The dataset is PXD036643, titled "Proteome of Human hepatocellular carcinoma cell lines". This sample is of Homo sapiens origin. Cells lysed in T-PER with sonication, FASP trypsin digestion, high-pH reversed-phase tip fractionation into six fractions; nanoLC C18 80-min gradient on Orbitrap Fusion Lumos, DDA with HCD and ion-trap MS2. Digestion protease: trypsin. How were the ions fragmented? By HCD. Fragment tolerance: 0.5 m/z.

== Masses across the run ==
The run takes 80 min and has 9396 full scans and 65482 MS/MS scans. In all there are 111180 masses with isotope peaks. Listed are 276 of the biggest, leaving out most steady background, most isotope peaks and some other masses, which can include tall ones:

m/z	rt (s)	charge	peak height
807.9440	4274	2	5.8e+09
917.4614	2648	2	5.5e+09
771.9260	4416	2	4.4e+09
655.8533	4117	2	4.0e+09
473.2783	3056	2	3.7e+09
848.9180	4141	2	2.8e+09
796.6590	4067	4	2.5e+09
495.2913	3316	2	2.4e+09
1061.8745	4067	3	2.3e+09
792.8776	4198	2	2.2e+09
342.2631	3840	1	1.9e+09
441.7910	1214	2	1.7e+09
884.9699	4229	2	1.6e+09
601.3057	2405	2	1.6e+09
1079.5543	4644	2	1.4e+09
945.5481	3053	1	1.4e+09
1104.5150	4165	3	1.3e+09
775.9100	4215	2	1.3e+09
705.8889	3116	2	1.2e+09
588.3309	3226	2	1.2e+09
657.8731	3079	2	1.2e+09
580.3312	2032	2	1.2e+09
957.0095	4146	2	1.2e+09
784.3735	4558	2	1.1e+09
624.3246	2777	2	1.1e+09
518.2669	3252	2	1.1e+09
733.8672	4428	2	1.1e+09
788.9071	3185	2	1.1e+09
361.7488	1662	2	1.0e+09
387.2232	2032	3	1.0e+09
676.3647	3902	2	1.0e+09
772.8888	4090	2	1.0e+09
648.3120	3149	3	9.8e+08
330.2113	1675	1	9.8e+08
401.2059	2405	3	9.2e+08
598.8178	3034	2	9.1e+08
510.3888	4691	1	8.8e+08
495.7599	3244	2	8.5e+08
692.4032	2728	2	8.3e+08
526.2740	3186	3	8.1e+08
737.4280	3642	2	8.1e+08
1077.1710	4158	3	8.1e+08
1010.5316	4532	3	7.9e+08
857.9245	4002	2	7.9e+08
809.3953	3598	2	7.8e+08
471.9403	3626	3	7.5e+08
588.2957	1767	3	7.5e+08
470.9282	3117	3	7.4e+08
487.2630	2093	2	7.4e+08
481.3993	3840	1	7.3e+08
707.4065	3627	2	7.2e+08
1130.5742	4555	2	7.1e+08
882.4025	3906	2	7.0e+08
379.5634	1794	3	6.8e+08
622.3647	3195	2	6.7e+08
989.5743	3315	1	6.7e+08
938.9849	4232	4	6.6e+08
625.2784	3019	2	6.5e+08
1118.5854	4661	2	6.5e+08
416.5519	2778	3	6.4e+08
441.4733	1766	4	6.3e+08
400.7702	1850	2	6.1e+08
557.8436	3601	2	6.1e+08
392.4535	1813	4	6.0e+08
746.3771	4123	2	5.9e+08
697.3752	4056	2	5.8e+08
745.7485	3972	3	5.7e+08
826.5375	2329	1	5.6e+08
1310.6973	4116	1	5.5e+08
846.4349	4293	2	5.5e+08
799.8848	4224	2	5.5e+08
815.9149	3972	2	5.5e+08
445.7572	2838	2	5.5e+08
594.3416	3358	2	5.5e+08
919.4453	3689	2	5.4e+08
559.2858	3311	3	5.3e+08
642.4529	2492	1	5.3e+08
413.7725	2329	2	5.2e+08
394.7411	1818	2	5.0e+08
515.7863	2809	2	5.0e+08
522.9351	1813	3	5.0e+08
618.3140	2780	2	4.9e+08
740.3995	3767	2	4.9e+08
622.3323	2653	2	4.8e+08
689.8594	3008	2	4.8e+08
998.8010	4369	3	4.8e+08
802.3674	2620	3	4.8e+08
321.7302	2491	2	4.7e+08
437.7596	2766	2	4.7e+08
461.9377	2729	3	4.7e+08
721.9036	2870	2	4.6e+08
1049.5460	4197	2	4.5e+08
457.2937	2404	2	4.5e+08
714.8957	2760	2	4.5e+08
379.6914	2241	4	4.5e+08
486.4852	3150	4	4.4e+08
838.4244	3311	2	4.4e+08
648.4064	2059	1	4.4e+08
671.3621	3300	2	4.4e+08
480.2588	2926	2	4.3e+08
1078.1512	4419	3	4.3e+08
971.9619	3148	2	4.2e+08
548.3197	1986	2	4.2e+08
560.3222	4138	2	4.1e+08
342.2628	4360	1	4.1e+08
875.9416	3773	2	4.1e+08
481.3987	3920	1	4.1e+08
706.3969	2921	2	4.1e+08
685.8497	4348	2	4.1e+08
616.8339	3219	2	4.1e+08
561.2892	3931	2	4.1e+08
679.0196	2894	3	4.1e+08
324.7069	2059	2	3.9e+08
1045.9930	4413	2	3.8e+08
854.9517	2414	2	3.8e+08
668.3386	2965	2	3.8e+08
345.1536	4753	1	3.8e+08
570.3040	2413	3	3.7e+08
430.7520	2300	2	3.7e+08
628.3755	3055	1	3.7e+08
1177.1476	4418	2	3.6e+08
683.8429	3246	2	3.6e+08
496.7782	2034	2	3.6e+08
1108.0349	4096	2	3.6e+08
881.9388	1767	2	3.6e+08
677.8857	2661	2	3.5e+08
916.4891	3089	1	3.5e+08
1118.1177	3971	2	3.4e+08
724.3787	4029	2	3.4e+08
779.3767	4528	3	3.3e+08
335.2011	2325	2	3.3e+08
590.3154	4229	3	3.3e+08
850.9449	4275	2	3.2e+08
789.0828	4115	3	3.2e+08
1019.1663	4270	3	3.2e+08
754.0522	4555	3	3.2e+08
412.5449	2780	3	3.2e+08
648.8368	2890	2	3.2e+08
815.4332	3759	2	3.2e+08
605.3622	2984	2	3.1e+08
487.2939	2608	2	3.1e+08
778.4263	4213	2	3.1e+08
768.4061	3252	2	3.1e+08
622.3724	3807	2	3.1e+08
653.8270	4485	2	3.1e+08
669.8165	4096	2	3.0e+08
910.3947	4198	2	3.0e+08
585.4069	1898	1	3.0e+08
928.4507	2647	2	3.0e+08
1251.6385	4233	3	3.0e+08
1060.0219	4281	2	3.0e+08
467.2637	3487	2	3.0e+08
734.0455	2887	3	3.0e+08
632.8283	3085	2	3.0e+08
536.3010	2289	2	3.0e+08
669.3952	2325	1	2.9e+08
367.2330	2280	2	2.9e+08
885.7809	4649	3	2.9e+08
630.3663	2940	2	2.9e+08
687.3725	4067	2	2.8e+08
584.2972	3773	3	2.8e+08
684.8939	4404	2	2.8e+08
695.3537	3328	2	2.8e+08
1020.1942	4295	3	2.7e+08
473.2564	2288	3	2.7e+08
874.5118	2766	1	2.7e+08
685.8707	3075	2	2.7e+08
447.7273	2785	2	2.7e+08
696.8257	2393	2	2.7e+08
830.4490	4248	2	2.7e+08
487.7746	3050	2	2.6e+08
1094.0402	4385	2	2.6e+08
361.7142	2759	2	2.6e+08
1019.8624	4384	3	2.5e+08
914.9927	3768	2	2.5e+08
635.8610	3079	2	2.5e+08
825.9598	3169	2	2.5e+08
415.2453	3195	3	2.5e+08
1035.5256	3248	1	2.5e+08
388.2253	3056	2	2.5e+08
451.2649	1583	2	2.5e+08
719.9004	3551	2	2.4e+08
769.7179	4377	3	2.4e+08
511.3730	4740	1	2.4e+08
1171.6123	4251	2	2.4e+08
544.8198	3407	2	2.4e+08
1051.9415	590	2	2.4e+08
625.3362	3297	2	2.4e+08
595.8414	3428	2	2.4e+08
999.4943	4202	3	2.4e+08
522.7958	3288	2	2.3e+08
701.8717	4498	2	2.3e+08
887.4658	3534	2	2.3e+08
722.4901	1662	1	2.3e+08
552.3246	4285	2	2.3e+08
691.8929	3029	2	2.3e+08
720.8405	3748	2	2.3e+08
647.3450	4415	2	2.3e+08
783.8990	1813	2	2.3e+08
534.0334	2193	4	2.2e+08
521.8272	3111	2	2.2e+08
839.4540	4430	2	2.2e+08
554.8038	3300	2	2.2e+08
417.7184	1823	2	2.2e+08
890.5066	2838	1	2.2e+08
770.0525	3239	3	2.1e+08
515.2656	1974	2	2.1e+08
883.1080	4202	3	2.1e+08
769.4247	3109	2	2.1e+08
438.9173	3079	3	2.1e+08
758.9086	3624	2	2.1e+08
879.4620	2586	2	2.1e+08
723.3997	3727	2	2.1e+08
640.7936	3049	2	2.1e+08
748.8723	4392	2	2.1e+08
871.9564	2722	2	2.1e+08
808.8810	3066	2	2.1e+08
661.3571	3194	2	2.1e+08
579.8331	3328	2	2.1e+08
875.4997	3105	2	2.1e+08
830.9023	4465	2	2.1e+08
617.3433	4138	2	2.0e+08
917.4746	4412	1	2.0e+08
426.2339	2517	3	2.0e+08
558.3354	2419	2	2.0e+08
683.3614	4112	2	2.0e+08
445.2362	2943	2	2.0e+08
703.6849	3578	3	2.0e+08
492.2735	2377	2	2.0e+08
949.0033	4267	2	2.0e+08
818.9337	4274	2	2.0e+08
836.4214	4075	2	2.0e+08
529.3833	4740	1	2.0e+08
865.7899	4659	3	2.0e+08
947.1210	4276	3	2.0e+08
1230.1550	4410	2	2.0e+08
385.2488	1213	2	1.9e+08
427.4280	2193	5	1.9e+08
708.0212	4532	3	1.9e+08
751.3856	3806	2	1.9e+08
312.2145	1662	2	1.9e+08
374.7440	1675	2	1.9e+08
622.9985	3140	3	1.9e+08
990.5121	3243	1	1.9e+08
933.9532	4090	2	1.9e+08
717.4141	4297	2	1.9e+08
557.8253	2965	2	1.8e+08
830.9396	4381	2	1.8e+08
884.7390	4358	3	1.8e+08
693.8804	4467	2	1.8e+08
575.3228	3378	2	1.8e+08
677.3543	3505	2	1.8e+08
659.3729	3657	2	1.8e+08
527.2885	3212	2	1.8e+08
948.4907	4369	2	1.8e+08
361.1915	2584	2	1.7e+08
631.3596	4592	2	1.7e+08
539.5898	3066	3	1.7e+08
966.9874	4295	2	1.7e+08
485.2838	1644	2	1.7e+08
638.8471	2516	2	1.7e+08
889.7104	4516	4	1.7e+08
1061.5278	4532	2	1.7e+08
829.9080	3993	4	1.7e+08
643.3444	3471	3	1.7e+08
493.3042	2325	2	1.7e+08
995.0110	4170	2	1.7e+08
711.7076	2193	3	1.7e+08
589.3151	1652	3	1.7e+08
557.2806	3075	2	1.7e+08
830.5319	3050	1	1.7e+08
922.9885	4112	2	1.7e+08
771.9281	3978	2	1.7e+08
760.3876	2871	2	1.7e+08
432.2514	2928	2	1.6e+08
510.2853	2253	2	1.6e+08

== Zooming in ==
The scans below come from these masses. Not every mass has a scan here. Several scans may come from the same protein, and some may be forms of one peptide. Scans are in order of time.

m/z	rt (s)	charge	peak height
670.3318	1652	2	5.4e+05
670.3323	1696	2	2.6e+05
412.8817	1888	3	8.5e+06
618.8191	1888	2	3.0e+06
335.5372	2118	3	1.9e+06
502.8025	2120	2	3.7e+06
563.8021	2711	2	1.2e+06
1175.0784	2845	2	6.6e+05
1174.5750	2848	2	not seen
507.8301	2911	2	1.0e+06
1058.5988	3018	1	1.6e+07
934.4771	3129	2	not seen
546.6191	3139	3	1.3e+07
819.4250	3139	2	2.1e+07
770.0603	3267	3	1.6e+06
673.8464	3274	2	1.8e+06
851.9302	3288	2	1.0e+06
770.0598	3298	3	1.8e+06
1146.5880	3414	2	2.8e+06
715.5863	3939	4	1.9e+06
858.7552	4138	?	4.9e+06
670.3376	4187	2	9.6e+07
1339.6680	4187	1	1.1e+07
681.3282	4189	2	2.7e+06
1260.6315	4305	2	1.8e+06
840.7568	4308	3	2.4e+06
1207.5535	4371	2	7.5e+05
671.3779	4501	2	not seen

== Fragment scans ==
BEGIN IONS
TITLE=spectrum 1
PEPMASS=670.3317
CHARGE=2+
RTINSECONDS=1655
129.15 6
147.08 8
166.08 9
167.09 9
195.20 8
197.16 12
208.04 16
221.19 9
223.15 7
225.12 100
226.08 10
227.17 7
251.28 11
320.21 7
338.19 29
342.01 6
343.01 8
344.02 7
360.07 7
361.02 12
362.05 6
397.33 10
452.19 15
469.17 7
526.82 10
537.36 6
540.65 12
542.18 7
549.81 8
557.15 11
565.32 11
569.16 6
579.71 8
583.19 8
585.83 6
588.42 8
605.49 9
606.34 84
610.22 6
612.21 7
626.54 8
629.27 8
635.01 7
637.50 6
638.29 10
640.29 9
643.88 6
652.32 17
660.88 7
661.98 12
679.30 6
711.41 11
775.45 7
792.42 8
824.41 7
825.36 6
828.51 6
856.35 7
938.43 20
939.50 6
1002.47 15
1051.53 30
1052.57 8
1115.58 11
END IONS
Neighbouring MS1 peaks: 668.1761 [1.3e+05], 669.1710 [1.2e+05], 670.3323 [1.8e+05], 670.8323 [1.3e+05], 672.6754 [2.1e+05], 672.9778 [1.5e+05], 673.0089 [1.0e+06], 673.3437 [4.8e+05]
Sequence: SHLNLAM[+15.9949]C[+57.0215]HLK, 0.99
Ions assigned: 147.08: y1 +K, 397.33: y3 +HL, 557.15: y4 +C[+57.0215], 775.45: y6 +AM[+15.9949], 1002.47: y8 +NL, 1115.58: y9 +L, 225.12: b2 +SH, 338.19: b3 +L, 452.19: b4 +N, 565.32: b5 +L, 129.15: y1-H2O, 208.04: b2-NH3, 320.21: b3-H2O, 197.16: a2, 537.36: a5

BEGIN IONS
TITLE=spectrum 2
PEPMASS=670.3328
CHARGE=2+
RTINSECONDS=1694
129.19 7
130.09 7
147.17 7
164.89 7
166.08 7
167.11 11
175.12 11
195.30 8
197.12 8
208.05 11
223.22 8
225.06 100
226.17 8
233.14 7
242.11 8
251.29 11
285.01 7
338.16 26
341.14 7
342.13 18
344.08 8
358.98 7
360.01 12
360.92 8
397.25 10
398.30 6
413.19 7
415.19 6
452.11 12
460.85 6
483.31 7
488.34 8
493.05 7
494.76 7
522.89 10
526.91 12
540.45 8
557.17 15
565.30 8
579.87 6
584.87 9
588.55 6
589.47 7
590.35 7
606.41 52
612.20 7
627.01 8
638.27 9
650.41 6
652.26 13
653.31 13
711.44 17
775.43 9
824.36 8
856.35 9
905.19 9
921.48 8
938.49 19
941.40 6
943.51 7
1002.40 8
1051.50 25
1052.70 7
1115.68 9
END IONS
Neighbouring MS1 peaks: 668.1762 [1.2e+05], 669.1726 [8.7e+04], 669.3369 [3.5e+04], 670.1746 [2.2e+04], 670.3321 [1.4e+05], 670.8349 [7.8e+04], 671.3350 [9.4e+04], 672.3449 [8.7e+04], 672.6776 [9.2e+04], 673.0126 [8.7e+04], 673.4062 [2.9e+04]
The same precursor as scan 1. Shared peaks include that scan's b4, b5, y1, y3, y4, y6, y8 and y9.
Sequence: SHLNLAM[+15.9949]C[+57.0215]HLK, 0.99
Ions assigned: 147.17: y1 +K, 397.25: y3 +HL, 557.17: y4 +C[+57.0215], 775.43: y6 +AM[+15.9949], 1002.40: y8 +NL, 1115.68: y9 +L, 627.01: y10++ +H, 225.06: b2 +SH, 338.16: b3 +L, 452.11: b4 +N, 565.30: b5 +L, 943.51: b8 +AM[+15.9949]C[+57.0215], 129.19: y1-H2O, 242.11: y2-H2O, 197.12: a2

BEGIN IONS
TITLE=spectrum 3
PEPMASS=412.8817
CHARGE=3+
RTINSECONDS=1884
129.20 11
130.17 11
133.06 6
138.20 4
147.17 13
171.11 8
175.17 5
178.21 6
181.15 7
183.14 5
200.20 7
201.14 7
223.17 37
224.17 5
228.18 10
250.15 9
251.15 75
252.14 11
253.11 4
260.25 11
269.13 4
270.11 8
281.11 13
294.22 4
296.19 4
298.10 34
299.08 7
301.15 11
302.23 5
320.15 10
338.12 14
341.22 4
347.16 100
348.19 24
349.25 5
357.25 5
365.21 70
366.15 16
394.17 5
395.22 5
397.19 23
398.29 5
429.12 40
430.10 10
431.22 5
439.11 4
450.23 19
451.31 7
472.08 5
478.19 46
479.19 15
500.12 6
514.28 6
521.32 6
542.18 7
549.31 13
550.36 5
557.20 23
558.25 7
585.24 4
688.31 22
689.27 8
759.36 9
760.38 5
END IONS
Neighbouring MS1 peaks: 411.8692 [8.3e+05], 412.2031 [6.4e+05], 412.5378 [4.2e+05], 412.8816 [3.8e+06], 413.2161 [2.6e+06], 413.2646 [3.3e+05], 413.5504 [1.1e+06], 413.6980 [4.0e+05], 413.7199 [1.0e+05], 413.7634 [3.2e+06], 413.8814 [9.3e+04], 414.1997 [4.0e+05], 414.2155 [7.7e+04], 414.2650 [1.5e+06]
Against scan 1, this peptide measures about 103.03 Da lighter. The peaks in common include scan 1's y1, y3 and y4.
Sequence: HLNLAMC[+57.0215]HLK, 0.99
Ions assigned: 147.17: y1 +K, 260.25: y2 +L, 397.19: y3 +H, 557.20: y4 +C[+57.0215], 688.31: y5 +M, 759.36: y6 +A, 251.15: b2 +HL, 365.21: b3 +N, 478.19: b4 +L, 549.31: b5 +A, 347.16: b3-H2O, 223.17: a2, 450.23: a4, 366.15: b3 iso1, 398.29: y3 iso1, 479.19: b4 iso1, 558.25: y4 iso1, 689.27: y5 iso1, 760.38: y6 iso1

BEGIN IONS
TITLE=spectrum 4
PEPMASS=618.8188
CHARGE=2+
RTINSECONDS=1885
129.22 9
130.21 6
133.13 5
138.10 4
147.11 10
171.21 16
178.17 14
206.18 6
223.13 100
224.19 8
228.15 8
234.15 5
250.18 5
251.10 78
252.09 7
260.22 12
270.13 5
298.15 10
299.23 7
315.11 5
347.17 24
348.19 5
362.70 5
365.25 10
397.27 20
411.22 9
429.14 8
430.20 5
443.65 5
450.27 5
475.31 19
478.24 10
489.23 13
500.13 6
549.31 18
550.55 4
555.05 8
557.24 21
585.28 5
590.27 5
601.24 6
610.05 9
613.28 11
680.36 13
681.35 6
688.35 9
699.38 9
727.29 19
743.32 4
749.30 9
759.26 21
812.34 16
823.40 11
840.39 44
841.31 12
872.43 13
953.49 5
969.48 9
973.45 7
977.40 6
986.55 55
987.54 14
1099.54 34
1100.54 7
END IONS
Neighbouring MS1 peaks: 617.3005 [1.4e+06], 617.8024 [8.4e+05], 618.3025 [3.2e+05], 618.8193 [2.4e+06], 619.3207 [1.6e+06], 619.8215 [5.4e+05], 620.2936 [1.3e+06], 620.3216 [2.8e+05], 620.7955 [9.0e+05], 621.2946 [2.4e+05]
Same neutral mass as scan 3, at another charge and at about the same time. The peaks in common include scan 3's b4, b5, y1, y2, y3, y4, y5 and y6.
Sequence: HLNLAMC[+57.0215]HLK, 0.99
Ions assigned: 147.11: y1 +K, 260.22: y2 +L, 397.27: y3 +H, 557.24: y4 +C[+57.0215], 688.35: y5 +M, 759.26: y6 +A, 872.43: y7 +L, 986.55: y8 +N, 1099.54: y9 +L, 251.10: b2 +HL, 365.25: b3 +N, 478.24: b4 +L, 549.31: b5 +A, 680.36: b6 +M, 840.39: b7 +C[+57.0215], 977.40: b8 +H, 489.23: b8++, 969.48: y8-NH3, 234.15: b2-NH3, 347.17: b3-H2O, 823.40: b7-NH3, 223.13: a2, 450.27: a4, 812.34: a7, 610.05: precursor-H2O++, 681.35: b6 iso1, 841.31: b7 iso1, 987.54: y8 iso1, 1100.54: y9 iso1

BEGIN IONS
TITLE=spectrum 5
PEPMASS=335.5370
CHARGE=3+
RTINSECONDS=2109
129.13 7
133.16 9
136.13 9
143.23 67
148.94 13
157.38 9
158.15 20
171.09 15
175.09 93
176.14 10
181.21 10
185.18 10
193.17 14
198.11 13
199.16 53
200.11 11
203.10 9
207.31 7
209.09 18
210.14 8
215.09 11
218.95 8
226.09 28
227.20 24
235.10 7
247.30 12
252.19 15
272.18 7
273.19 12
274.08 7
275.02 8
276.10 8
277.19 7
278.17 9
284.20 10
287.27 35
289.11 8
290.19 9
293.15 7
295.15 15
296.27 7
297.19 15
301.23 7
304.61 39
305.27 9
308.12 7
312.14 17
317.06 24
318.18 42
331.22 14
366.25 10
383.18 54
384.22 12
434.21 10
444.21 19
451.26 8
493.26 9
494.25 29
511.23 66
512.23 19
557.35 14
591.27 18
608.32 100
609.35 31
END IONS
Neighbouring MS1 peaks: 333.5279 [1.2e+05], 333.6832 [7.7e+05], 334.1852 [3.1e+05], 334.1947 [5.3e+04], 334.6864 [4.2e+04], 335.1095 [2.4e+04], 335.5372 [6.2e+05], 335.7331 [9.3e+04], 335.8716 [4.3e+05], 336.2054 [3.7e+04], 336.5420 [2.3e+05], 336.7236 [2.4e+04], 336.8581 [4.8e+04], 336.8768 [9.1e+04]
Sequence: ILGIPQAHR, 0.99
Ions assigned: 175.09: y1 +R, 312.14: y2 +H, 383.18: y3 +A, 511.23: y4 +Q, 608.32: y5 +P, 304.61: y5++, 284.20: b3 +ILG, 295.15: y2-NH3, 199.16: a2 or b4++, 494.25: b5 or y4-NH3, 384.22: y3 iso1, 512.23: y4 iso1, 609.35: y5 iso1

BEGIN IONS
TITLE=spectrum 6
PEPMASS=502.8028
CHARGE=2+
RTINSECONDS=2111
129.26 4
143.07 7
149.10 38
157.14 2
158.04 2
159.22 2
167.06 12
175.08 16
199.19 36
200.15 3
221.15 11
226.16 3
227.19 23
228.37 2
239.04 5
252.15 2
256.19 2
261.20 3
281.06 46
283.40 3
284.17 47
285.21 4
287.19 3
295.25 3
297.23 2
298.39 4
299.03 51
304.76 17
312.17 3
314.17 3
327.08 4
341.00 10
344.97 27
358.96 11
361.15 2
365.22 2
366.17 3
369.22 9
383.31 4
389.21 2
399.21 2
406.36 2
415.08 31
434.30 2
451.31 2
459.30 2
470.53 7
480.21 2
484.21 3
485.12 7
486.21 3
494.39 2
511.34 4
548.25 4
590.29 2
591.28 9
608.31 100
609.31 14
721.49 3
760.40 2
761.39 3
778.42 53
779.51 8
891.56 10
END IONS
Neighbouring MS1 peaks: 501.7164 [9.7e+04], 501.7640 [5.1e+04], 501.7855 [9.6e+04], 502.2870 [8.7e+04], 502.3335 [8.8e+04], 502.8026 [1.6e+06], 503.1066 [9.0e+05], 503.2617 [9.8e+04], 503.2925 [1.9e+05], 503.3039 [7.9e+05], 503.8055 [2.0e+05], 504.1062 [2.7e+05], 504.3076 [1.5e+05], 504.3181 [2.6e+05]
The same neutral mass as scan 5, at another charge and at about the same time. Shared peaks include that scan's b3, y1, y2, y3, y4, y5 and y5++.
Sequence: ILGIPQAHR, 0.99
Ions assigned: 175.08: y1 +R, 312.17: y2 +H, 383.31: y3 +A, 511.34: y4 +Q, 608.31: y5 +P, 304.76: y5++, 721.49: y6 +I, 778.42: y7 +G, 891.56: y8 +L, 227.19: b2 +IL, 284.17: b3 +G, 157.14: y1-H2O, 158.04: y1-NH3, 365.22: y3-H2O, 366.17: y3-NH3, 590.29: y5-H2O, 591.28: y5-NH3, 761.39: y7-NH3, 199.19: a2, 369.22: a4, 609.31: y5 iso1, 779.51: y7 iso1

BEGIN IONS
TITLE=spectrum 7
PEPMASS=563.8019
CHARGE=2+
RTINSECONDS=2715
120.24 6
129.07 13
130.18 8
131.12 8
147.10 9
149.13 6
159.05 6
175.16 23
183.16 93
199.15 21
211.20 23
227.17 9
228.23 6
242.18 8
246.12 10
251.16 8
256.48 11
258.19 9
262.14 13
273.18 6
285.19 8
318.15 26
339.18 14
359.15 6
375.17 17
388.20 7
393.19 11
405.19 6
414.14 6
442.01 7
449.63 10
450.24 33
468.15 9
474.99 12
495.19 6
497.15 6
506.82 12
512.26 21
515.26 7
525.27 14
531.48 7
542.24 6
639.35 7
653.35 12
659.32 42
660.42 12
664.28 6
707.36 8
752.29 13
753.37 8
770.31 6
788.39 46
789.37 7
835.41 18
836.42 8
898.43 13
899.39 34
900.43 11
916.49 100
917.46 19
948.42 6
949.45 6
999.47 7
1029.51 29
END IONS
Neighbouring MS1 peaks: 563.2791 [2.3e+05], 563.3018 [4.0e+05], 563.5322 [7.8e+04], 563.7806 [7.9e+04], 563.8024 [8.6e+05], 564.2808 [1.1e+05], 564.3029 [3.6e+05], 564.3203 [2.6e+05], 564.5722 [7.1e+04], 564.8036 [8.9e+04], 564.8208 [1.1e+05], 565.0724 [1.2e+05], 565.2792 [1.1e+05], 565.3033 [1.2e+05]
Sequence: PIQEFHLSR, 0.99
Ions assigned: 175.16: y1 +R, 262.14: y2 +S, 375.17: y3 +L, 512.26: y4 +H, 659.32: y5 +F, 788.39: y6 +E, 916.49: y7 +Q, 1029.51: y8 +I, 515.26: y8++, 211.20: b2 +PI, 339.18: b3 +Q, 468.15: b4 +E, 752.29: b6 +FH, 495.19: y4-NH3, 770.31: y6-H2O, 898.43: y7-H2O, 899.39: y7-NH3, 450.24: b4-H2O, 183.16: a2, 660.42: y5 iso1, 753.37: b6 iso1, 789.37: y6 iso1, 900.43: y7-NH3 iso1, 917.46: y7 iso1

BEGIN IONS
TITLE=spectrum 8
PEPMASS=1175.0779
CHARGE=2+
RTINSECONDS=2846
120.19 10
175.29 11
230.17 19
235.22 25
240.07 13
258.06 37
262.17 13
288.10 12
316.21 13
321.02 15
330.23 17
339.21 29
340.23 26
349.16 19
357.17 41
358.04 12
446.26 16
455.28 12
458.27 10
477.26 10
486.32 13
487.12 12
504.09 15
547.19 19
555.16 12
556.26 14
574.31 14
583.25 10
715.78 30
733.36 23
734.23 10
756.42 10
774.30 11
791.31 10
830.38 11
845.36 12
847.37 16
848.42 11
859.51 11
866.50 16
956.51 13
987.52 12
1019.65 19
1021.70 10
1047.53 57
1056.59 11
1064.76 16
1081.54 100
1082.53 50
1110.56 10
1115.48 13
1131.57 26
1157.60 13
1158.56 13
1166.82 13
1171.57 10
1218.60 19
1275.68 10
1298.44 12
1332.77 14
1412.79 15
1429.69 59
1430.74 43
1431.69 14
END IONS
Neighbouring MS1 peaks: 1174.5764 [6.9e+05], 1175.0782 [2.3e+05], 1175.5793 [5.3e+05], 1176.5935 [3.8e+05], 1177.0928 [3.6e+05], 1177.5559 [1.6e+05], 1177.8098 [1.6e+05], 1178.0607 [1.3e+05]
Sequence: QEVFSLSQPGGHPHNWTAISR isolated at M+1, 0.99
Ions assigned: 262.17: y2 +SR, 446.26: y4 +AI, 547.19: y5 +T, 733.36: y6 +W, 847.37: y7 +N, 1081.54: y9 +PH, 1218.60: y10 +H, 1275.68: y11 +G, 1332.77: y12 +G, 1429.69: y13 +P, 1110.56: y20++, 258.06: b2 +QE, 357.17: b3 +V, 504.09: b4 +F, 791.31: b7 +SLS, 830.38: y7-NH3, 240.07: b2-H2O, 339.21: b3-H2O, 574.31: b5-NH3, 774.30: b7-NH3, 230.17: a2, 987.52: b18++ or y18-H2O++, 120.19: immonium F, 358.04: b3 iso1, 734.23: y6 iso1, 848.42: y7 iso1, 1082.53: y9 iso1, 1430.74: y13 iso1

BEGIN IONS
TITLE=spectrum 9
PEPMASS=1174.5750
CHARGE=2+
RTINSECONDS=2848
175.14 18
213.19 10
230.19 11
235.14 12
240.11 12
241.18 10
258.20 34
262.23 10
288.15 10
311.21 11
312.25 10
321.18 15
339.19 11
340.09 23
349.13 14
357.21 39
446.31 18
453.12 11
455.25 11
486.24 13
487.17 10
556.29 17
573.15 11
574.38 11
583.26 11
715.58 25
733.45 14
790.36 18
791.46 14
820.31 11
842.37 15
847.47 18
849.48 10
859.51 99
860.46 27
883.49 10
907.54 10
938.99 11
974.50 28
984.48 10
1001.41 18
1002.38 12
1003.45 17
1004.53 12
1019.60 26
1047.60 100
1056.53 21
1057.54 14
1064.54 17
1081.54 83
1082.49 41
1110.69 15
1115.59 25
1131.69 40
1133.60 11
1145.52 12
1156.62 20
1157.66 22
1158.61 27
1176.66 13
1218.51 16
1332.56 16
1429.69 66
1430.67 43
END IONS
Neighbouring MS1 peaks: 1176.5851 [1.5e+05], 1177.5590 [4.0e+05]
Sequence: QEVFSLSQPGGHPHNWTAISR, 0.99
Ions assigned: 175.14: y1 +R, 262.23: y2 +S, 446.31: y4 +AI, 733.45: y6 +WT, 847.47: y7 +N, 984.48: y8 +H, 1081.54: y9 +P, 1218.51: y10 +H, 1332.56: y12 +GG, 1429.69: y13 +P, 715.58: y13++, 1110.69: y20++, 258.20: b2 +QE, 357.21: b3 +V, 791.46: b7, 1064.54: y9-NH3, 240.11: b2-H2O, 339.19: b3-H2O, 340.09: b3-NH3, 486.24: b4-H2O, 1056.53: b10-NH3, 230.19: a2, 1057.54: b10-NH3 iso1, 1082.49: y9 iso1, 1430.67: y13 iso1

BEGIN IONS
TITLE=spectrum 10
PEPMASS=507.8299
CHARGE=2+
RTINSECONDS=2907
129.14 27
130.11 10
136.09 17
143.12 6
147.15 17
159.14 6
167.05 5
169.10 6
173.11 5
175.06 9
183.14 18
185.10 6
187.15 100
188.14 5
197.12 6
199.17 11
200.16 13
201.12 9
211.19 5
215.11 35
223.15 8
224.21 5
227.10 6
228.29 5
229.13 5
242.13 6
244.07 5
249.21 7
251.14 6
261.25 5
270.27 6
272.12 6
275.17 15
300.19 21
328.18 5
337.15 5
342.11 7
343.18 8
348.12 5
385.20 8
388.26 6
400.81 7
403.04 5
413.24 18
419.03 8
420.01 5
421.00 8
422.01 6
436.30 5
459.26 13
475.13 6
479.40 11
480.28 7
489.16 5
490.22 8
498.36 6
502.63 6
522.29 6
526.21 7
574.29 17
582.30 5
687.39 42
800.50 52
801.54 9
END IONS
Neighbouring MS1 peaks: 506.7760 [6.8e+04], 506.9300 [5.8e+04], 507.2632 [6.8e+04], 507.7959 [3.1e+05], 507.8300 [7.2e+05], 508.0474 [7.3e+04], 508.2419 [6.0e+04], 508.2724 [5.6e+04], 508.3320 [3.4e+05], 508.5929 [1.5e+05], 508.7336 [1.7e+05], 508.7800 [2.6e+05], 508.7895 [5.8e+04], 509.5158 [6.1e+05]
Sequence: TLILDALKK, 0.99
Ions assigned: 147.15: y1 +K, 275.17: y2 +K, 388.26: y3 +L, 459.26: y4 +A, 574.29: y5 +D, 687.39: y6 +L, 800.50: y7 +I, 215.11: b2 +TL, 328.18: b3 +I, 129.14: y1-H2O, 197.12: b2-H2O, 187.15: a2, 300.19: a3, 413.24: a4, 801.54: y7 iso1

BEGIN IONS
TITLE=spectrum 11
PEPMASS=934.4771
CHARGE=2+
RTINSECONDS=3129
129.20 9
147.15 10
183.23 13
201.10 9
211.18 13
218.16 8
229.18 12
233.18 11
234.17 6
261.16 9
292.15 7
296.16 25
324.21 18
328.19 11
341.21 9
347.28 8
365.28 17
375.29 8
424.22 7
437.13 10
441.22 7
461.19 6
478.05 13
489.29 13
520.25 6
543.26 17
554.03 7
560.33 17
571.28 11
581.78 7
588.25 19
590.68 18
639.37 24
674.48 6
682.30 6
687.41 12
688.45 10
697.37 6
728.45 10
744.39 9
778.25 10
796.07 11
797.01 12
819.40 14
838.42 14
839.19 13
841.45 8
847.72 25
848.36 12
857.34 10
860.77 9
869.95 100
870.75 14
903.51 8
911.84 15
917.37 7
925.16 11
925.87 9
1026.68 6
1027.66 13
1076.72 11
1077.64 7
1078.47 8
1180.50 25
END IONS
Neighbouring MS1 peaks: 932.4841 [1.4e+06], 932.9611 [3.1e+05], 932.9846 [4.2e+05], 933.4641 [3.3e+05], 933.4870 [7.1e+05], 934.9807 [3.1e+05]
Sequence: C[+57.0215]YLGPHLSHDPILFAK, 0.99
Ions assigned: 147.15: y1 +K, 218.16: y2 +A, 365.28: y3 +F, 1027.66: y9, 324.21: b2 +C[+57.0215]Y, 437.13: b3 +L, 728.45: b6 +GPH, 841.45: b7 +L, 1180.50: b10 +SHD, 129.20: y1-H2O, 201.10: y2-NH3, 347.28: y3-H2O, 461.19: y4-NH3, 296.16: a2, 639.37: y11++ or b11++, 925.87: precursor-H2O++

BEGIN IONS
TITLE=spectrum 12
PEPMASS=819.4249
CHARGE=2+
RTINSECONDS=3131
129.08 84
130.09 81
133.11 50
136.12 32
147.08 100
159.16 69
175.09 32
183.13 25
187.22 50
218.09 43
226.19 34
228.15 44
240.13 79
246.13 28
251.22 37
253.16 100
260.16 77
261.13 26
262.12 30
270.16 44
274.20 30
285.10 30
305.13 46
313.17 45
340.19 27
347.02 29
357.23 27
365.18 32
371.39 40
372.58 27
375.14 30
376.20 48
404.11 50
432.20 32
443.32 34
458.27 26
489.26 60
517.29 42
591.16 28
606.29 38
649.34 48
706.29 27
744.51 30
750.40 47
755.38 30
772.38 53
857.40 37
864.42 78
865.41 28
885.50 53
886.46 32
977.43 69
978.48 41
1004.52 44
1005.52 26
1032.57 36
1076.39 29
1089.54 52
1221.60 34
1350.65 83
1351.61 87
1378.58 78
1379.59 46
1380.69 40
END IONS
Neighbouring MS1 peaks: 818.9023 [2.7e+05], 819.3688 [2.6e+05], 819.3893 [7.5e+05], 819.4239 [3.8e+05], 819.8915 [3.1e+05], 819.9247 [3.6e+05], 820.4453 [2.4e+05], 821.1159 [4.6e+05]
Sequence: LRPQNYLFGC[+57.0215]ELK, 0.99
Ions assigned: 147.08: y1 +K, 260.16: y2 +L, 606.29: y5 +GC[+57.0215]E, 270.16: b2 +LR, 772.38: b6, 885.50: b7 +L, 443.32: b7++, 1032.57: b8 +F, 1089.54: b9 +G, 1378.58: b11 +C[+57.0215]E, 129.08: y1-H2O, 253.16: b2-NH3, 755.38: b6-NH3, 136.12: immonium Y, 886.46: b7 iso1, 1379.59: b11 iso1

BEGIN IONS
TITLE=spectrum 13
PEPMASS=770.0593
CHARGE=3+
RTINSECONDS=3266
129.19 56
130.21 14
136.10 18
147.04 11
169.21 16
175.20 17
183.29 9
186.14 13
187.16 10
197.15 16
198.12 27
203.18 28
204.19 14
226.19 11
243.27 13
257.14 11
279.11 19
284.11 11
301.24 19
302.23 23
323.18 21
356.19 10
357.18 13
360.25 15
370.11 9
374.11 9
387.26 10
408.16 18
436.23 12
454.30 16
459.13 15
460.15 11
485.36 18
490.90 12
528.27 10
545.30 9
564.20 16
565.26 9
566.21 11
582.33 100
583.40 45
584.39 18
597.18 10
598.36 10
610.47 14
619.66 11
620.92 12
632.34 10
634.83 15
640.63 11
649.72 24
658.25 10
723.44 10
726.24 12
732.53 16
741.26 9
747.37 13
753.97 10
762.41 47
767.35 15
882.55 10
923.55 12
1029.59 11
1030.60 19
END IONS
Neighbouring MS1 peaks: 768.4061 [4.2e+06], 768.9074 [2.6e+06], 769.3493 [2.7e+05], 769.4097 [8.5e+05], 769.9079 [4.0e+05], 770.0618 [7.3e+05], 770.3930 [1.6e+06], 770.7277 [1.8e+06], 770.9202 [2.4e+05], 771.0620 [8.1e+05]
Sequence: M[+15.9949]MEN[+0.9840]GIKPVYVFDGKPPQLK, 0.95
Ions assigned: 147.04: y1 +K, 485.36: y4 +PQL, 582.33: y5 +P, 767.35: y7 +GK, 882.55: y8 +D, 1029.59: y9 +F, 279.11: b2 +M[+15.9949]M, 408.16: b3 +E, 640.63: b11++, 129.19: y1-H2O, 762.41: b13-H2O++, 243.27: y4++ or y2-NH3, 136.10: immonium Y, 583.40: y5 iso1

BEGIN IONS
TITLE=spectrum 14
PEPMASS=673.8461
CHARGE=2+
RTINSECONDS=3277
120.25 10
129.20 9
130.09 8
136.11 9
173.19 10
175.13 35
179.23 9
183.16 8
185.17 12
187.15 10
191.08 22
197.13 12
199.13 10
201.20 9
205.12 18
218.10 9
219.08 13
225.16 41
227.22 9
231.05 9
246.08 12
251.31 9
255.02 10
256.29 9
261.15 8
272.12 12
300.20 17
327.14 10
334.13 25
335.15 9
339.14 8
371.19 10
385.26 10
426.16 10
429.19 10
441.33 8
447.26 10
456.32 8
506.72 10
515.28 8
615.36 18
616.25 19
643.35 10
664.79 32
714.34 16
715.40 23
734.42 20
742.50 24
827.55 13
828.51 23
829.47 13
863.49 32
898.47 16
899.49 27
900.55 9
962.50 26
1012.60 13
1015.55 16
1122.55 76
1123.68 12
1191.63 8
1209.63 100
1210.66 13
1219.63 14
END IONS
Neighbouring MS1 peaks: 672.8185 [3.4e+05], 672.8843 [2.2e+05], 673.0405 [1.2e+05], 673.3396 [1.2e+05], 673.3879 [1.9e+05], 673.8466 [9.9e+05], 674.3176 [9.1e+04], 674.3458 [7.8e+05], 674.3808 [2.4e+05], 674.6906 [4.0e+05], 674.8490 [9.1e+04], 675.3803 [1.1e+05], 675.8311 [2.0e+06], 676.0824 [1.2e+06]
Sequence: HSC[+57.0215]VESLFLVR, 0.99
Ions assigned: 175.13: y1 +R, 734.42: y6, 863.49: y7 +E, 962.50: y8 +V, 1122.55: y9 +C[+57.0215], 1209.63: y10 +S, 225.16: b2 +HS, 385.26: b3 +C[+57.0215], 1191.63: y10-H2O, 197.13: a2, 664.79: precursor-H2O++, 1123.68: y9 iso1, 1210.66: y10 iso1

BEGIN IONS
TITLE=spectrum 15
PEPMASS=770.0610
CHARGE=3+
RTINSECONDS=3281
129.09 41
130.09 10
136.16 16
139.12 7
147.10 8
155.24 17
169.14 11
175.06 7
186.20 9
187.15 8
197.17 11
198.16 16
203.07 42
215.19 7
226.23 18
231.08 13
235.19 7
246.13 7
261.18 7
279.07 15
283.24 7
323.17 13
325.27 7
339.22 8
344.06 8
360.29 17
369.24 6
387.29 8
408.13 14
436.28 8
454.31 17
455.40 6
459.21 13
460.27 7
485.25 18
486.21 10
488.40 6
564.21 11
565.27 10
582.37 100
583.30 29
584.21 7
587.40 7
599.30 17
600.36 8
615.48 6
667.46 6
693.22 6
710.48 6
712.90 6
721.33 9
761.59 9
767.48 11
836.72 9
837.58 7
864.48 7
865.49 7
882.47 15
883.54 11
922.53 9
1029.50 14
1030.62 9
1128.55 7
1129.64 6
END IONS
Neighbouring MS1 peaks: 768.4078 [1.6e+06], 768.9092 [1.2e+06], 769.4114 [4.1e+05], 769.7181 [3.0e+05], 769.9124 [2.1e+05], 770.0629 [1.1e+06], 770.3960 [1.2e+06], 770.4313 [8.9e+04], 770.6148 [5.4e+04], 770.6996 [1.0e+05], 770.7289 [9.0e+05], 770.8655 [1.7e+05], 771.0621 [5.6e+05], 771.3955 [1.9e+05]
Same precursor as scan 13 and at about the same time. A modification may sit on another residue here, which would move the fragments between the two sites. The peaks in common include that scan's b2, b3, y1, y4, y5, y7, y8 and y9.
Sequence: MM[+15.9949]EN[+0.9840]GIKPVYVFDGKPPQLK, 0.70 / M[+15.9949]MEN[+0.9840]GIKPVYVFDGKPPQLK, 0.20
Localization is not certain.
Ions assigned, taking the likeliest candidate: 147.10: y1 +K, 485.25: y4 +PQL, 582.37: y5 +P, 710.48: y6 +K, 767.48: y7 +G, 882.47: y8 +D, 1029.50: y9 +F, 1128.55: y10 +V, 279.07: b2 +MM[+15.9949], 408.13: b3 +E, 693.22: b6 +N[+0.9840]GI, 129.09: y1-H2O, 136.16: immonium Y, 583.30: y5 iso1, 1030.62: y9 iso1, 1129.64: y10 iso1

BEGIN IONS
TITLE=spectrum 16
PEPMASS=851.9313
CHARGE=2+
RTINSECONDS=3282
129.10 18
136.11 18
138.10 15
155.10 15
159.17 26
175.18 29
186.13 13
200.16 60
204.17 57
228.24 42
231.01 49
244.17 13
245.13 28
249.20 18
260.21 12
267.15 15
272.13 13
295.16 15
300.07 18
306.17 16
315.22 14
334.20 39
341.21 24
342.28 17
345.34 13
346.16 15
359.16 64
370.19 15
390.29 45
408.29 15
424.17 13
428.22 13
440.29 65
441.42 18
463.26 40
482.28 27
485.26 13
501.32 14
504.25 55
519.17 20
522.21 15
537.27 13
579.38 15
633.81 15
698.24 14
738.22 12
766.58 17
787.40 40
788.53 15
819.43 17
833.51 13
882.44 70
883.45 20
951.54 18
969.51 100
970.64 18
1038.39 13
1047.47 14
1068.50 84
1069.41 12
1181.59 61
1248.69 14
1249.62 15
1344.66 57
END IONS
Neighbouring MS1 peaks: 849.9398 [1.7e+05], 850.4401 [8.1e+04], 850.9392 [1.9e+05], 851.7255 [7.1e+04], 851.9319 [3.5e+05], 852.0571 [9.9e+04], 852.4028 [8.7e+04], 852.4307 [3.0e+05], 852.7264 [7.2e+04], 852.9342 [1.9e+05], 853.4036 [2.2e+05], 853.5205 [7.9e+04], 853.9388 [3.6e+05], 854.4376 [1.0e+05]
Sequence: NLMYLVSPSSEHLGR, 0.99
Ions assigned: 175.18: y1 +R, 345.34: y3 +LG, 482.28: y4 +H, 698.24: y6 +SE, 882.44: y8 +PS, 969.51: y9 +S, 485.26: y9++, 1068.50: y10 +V, 1181.59: y11 +L, 1344.66: y12 +Y, 228.24: b2 +NL, 359.16: b3 +M, 522.21: b4 +Y, 341.21: b3-H2O, 504.25: b4-H2O, 200.16: a2, 136.11: immonium Y, 883.45: y8 iso1, 970.64: y9 iso1, 1069.41: y10 iso1

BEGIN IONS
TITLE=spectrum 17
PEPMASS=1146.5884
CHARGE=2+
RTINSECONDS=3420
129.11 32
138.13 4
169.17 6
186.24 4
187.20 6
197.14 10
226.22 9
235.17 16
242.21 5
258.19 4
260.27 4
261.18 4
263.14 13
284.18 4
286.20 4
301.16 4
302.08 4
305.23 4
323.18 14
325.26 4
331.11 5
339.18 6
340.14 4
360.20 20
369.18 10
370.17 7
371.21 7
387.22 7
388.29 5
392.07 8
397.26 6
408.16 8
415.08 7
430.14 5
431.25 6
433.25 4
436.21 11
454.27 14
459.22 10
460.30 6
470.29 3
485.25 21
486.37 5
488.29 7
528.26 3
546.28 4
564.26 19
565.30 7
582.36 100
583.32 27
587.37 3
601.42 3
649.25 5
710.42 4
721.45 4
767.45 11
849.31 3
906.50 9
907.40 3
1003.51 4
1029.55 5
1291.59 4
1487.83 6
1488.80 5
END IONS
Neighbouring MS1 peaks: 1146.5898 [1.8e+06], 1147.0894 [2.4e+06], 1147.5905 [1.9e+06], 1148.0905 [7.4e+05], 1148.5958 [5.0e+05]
Compared with scan 13, this peptide measures about 15.99 Da lighter. Recurring here: scan 13's y4, y5, y7 and y9. Moved by the same mass: scan 13's b2 to 263.14, b3 to 392.07.
Sequence: MMEN[+0.9840]GIKPVYVFDGKPPQLK, 0.75
Ions assigned: 260.27: y2 +LK, 485.25: y4 +PQ, 582.36: y5 +P, 710.42: y6 +K, 767.45: y7 +G, 1029.55: y9 +FD, 1291.59: y11 +YV, 1487.83: y13 +PV, 263.14: b2 +MM, 392.07: b3 +E, 564.26: b5 +N[+0.9840]G, 129.11: y1-H2O, 242.21: y2-H2O, 546.28: b5-H2O, 235.17: a2, 649.25: a6, 486.37: y4 iso1, 583.32: y5 iso1, 1488.80: y13 iso1

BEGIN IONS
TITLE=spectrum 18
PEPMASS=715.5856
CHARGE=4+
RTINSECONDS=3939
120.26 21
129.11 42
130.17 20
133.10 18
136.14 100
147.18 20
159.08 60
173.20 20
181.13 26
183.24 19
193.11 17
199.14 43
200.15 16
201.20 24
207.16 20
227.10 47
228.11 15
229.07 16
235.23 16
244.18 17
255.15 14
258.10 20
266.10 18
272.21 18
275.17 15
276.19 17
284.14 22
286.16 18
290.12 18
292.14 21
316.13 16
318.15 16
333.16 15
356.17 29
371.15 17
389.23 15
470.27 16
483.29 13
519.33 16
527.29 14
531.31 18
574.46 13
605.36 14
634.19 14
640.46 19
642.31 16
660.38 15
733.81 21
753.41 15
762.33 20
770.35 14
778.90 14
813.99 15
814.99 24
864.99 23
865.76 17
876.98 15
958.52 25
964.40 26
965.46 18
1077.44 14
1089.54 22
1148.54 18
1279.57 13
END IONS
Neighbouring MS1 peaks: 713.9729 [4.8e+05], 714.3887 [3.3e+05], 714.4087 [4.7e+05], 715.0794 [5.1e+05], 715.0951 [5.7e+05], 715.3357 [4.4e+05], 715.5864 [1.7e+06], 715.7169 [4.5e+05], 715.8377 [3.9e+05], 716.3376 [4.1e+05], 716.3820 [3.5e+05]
Sequence: YQKPEEYDQLVWMAIGHQGDHWK isolated at M+1, 0.80 / YQKPEEYDQ[+0.9840]LVWMAIGHQGDHWK, 0.05
Ions assigned, taking the likeliest candidate: 147.18: y1 +K, 333.16: y2 +W, 470.27: y3 +H, 642.31: y5 +GD, 770.35: y6 +Q, 964.40: y8 +GH, 1077.44: y9 +I, 1148.54: y10 +A, 1279.57: y11 +M, 640.46: y11++, 813.99: y20+++, 292.14: b2 +YQ, 527.29: b8++, 129.11: y1-H2O, 316.13: y2-NH3, 275.17: b2-NH3, 733.81: y12++ or b18-H2O+++, 136.14: immonium Y, 159.08: immonium W, 965.46: y8 iso1

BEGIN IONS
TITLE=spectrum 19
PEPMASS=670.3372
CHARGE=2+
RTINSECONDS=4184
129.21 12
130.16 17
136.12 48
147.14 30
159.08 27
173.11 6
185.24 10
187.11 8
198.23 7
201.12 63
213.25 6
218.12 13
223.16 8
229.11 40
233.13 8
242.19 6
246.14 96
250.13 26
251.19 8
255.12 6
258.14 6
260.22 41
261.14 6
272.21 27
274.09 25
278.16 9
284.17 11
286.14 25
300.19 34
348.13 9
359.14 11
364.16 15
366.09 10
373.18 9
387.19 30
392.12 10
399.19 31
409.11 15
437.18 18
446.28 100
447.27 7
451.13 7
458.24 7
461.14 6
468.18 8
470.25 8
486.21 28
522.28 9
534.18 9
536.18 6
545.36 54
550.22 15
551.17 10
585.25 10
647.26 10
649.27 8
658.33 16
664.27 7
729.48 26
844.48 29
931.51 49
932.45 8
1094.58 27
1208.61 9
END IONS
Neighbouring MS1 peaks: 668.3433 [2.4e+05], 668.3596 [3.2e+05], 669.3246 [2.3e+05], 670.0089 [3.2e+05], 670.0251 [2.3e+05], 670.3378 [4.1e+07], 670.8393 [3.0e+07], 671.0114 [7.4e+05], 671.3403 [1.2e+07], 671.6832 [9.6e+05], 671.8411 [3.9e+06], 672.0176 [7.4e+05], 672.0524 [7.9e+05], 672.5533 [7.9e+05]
Sequence: MNYSDAIVWLK, 0.99
Ions assigned: 147.14: y1 +K, 260.22: y2 +L, 446.28: y3 +W, 545.36: y4 +V, 658.33: y5 +I, 729.48: y6 +A, 844.48: y7 +D, 931.51: y8 +S, 1094.58: y9 +Y, 1208.61: y10 +N, 246.14: b2 +MN, 409.11: b3 +Y, 130.16: y1-NH3, 242.19: y2-H2O, 229.11: b2-NH3, 392.12: b3-NH3, 664.27: b6-H2O, 218.12: a2, 468.18: a4, 136.12: immonium Y, 159.08: immonium W, 447.27: y3 iso1, 932.45: y8 iso1

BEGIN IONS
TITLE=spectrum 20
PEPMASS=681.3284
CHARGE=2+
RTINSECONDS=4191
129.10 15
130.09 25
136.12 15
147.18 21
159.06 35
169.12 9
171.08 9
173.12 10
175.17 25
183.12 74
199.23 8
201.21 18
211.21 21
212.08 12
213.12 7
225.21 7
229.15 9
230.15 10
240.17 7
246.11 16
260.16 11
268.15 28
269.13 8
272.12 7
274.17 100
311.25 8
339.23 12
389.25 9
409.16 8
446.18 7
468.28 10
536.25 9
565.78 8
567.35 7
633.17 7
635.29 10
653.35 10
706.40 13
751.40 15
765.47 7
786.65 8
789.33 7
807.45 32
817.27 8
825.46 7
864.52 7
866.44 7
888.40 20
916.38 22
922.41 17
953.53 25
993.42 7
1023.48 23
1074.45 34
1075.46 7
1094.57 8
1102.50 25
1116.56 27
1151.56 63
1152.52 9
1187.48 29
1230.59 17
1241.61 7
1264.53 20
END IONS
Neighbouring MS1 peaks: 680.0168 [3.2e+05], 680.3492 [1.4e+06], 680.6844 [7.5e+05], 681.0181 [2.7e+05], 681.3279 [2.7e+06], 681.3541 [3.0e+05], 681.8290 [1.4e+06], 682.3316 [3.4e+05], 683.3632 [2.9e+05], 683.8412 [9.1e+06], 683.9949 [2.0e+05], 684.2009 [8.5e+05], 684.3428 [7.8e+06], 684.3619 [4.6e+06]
Against scan 19, this peptide measures about 21.98 Da heavier. The peaks in common include scan 19's b2, b3, y1, y2 and y3. Shifted by that mass: scan 19's y7 to 866.44, y8 to 953.53, y9 to 1116.56, y10 to 1230.59.
Sequence: MNYSDAIVWLK plus a sodium ion in place of a proton (+21.982 Da), site not determined, 0.90
Ions assigned: 147.18: y1 +K, 260.16: y2 +L, 446.18: y3 +W, 866.44: y7, 953.53: y8 +S, 1116.56: y9 +Y, 1230.59: y10 +N, 246.11: b2 +MN, 409.16: b3 +Y, 633.17: b5 +SD[+21.9819], 817.27: b7 +AI, 916.38: b8 +V, 1102.50: b9 +W, 129.10: y1-H2O, 130.09: y1-NH3, 229.15: b2-NH3, 789.33: a7, 888.40: a8, 1074.45: a9, 468.28: a4 or y8-H2O++, 136.12: immonium Y, 159.06: immonium W

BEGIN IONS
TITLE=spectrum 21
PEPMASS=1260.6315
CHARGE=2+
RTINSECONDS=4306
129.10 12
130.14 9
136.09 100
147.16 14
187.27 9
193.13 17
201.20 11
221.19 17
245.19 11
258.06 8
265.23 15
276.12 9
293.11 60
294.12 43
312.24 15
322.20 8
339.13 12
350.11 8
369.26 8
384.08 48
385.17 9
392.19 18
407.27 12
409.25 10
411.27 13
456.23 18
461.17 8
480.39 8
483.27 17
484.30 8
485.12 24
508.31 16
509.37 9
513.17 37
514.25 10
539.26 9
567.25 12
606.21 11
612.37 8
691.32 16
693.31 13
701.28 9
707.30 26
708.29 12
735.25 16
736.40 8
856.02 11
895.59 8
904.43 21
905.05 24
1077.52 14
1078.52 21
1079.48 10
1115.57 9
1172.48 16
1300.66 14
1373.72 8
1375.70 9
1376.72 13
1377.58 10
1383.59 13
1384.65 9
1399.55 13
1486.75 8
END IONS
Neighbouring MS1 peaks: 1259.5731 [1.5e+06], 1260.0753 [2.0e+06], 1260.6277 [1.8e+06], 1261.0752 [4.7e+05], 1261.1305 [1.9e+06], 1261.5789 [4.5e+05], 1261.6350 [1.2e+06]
Sequence: GYYEVTPPTLVQTQVEGGATLFK with a sodium ion in place of a proton (+21.982 Da) (unlocalised), 0.90
Ions assigned: 147.16: y1 +K, 407.27: y3 +LF, 508.31: y4 +T, 693.31: y7 +GGA, 1172.48: y11, 1300.66: y12 +Q, 1399.55: y13 +V, 856.02: y16++ +PTL, 904.43: y17++ +P, 221.19: b2 +GY, 384.08: b3 +Y, 513.17: b4 +E, 612.37: b5 +V, 129.10: y1-H2O, 276.12: y2-H2O, 193.13: a2, 485.12: a4, 136.09: immonium Y, 385.17: b3 iso1, 514.25: b4 iso1

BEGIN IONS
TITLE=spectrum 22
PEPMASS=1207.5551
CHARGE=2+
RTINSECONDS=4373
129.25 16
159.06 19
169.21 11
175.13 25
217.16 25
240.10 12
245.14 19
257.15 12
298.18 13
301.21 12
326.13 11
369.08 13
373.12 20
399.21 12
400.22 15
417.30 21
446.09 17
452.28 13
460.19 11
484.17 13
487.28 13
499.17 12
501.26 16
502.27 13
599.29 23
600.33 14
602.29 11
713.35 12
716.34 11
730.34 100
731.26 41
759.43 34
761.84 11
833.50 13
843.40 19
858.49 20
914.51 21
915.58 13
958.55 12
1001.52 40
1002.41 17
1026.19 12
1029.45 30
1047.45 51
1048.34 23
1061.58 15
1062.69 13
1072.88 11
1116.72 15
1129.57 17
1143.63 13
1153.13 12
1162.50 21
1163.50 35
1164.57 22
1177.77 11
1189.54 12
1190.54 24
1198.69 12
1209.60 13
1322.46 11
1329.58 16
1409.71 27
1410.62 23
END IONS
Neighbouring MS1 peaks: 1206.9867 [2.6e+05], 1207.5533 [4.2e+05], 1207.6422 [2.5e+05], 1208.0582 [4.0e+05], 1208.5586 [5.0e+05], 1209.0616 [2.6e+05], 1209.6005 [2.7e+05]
Sequence: SSGSWPFQQSC[+57.0215]TFALPSELER, 0.99
Ions assigned: 417.30: y3 +LER, 730.34: y6 +PSE, 843.40: y7 +L, 914.51: y8 +A, 1061.58: y9 +F, 1162.50: y10 +T, 1409.71: y12 +SC[+57.0215], 833.50: y14++ +QQ, 602.29: b6, 399.21: y3-H2O, 400.22: y3-NH3, 713.35: y6-NH3, 301.21: b4-H2O, 487.28: b5-H2O, 175.13: b2 or y1, 1198.69: precursor-H2O++, 159.06: immonium W, 731.26: y6 iso1, 915.58: y8 iso1, 1410.62: y12 iso1

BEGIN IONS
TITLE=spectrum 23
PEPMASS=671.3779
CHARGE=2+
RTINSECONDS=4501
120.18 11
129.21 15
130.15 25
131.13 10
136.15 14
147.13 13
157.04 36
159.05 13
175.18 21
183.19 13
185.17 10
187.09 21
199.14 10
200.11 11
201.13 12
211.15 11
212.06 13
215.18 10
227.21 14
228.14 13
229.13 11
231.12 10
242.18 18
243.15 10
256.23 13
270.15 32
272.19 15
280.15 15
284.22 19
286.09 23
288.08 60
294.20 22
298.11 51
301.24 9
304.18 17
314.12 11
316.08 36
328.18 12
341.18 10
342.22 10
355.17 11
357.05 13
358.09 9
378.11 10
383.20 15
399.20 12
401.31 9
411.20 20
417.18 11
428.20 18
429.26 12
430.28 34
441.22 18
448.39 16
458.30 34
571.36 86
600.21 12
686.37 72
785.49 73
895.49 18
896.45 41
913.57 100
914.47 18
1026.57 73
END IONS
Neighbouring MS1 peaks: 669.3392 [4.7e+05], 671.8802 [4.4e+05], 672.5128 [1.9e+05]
Sequence: EWIQVDLGLLR, 0.99
Ions assigned: 175.18: y1 +R, 401.31: y3 +LL, 458.30: y4 +G, 571.36: y5 +L, 686.37: y6 +D, 785.49: y7 +V, 913.57: y8 +Q, 1026.57: y9 +I, 316.08: b2 +EW, 157.04: y1-H2O, 270.15: y2-H2O, 383.20: y3-H2O, 441.22: y4-NH3, 895.49: y8-H2O, 896.45: y8-NH3, 298.11: b2-H2O, 411.20: b3-H2O, 288.08: a2 or y2, 159.05: immonium W, 914.47: y8 iso1

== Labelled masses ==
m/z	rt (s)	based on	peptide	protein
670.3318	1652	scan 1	SHLNLAM[+15.9949]C[+57.0215]HLK	FKBP4
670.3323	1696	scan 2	SHLNLAM[+15.9949]C[+57.0215]HLK	FKBP4
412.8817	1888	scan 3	HLNLAMC[+57.0215]HLK	FKBP4
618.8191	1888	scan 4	HLNLAMC[+57.0215]HLK	FKBP4
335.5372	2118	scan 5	ILGIPQAHR	MISP
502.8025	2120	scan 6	ILGIPQAHR	MISP
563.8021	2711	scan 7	PIQEFHLSR	FEN1
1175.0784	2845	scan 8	QEVFSLSQPGGHPHNWTAISR isolated at M+1	NDC1
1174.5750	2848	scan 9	QEVFSLSQPGGHPHNWTAISR	NDC1
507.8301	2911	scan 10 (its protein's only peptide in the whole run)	TLILDALKK	HES1 (rests on one peptide)
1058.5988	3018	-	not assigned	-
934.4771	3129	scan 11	C[+57.0215]YLGPHLSHDPILFAK	THOC2
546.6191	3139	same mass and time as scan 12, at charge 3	LRPQNYLFGC[+57.0215]ELK	NPM1
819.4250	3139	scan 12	LRPQNYLFGC[+57.0215]ELK	NPM1
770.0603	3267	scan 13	M[+15.9949]MEN[+0.9840]GIKPVYVFDGKPPQLK	FEN1
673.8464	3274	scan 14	HSC[+57.0215]VESLFLVR	NDC1
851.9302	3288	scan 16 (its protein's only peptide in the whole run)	NLMYLVSPSSEHLGR	ATG14 (rests on one peptide)
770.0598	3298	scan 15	MM[+15.9949]EN[+0.9840]GIKPVYVFDGKPPQLK (site uncertain)	FEN1
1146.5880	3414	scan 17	MMEN[+0.9840]GIKPVYVFDGKPPQLK (uncertain)	FEN1, if the peptide is right
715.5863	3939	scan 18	YQKPEEYDQLVWMAIGHQGDHWK isolated at M+1 (modification uncertain)	NRP1
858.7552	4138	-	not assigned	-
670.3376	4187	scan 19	MNYSDAIVWLK	NARS1
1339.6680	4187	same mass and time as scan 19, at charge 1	MNYSDAIVWLK	NARS1
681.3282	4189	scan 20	MNYSDAIVWLK, carrying a sodium ion in place of a proton (+21.982 Da) at an undetermined site	NARS1
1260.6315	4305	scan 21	GYYEVTPPTLVQTQVEGGATLFK, carrying a sodium ion in place of a proton (+21.982 Da) at an undetermined site	NARS1
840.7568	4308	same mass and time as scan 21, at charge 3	GYYEVTPPTLVQTQVEGGATLFK, carrying a sodium ion in place of a proton (+21.982 Da) at an undetermined site	NARS1
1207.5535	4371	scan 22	SSGSWPFQQSC[+57.0215]TFALPSELER	CUL1
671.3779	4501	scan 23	EWIQVDLGLLR	NRP1

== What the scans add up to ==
- Scans 1, 2, 3 and 4: 2 peptides of Peptidyl-prolyl cis-trans isomerase FKBP4 (FKBP4, Q02790). These scans cover residues 321-331 of its 459 residues.
- Scans 7, 13 and 15: 2 peptides of Flap endonuclease 1 (FEN1, P39748). These scans cover residues 74-93 and 203-211 of its 380 residues. Scan 17 may belong here too.
- Scans 8, 9 and 14: 2 peptides of Nucleoporin NDC1 (NDC1, Q9BTX1). These scans cover residues 215-225 and 347-367 of its 674 residues.
- Scans 18 and 23: 2 peptides of Neuropilin-1 (NRP1, O14786). These scans cover residues 324-334 and 742-764 of its 923 residues.
- Scans 19, 20 and 21: 2 peptides of Asparagine--tRNA ligase, cytoplasmic (NARS1, O43776). These scans cover residues 264-286 and 391-401 of its 548 residues.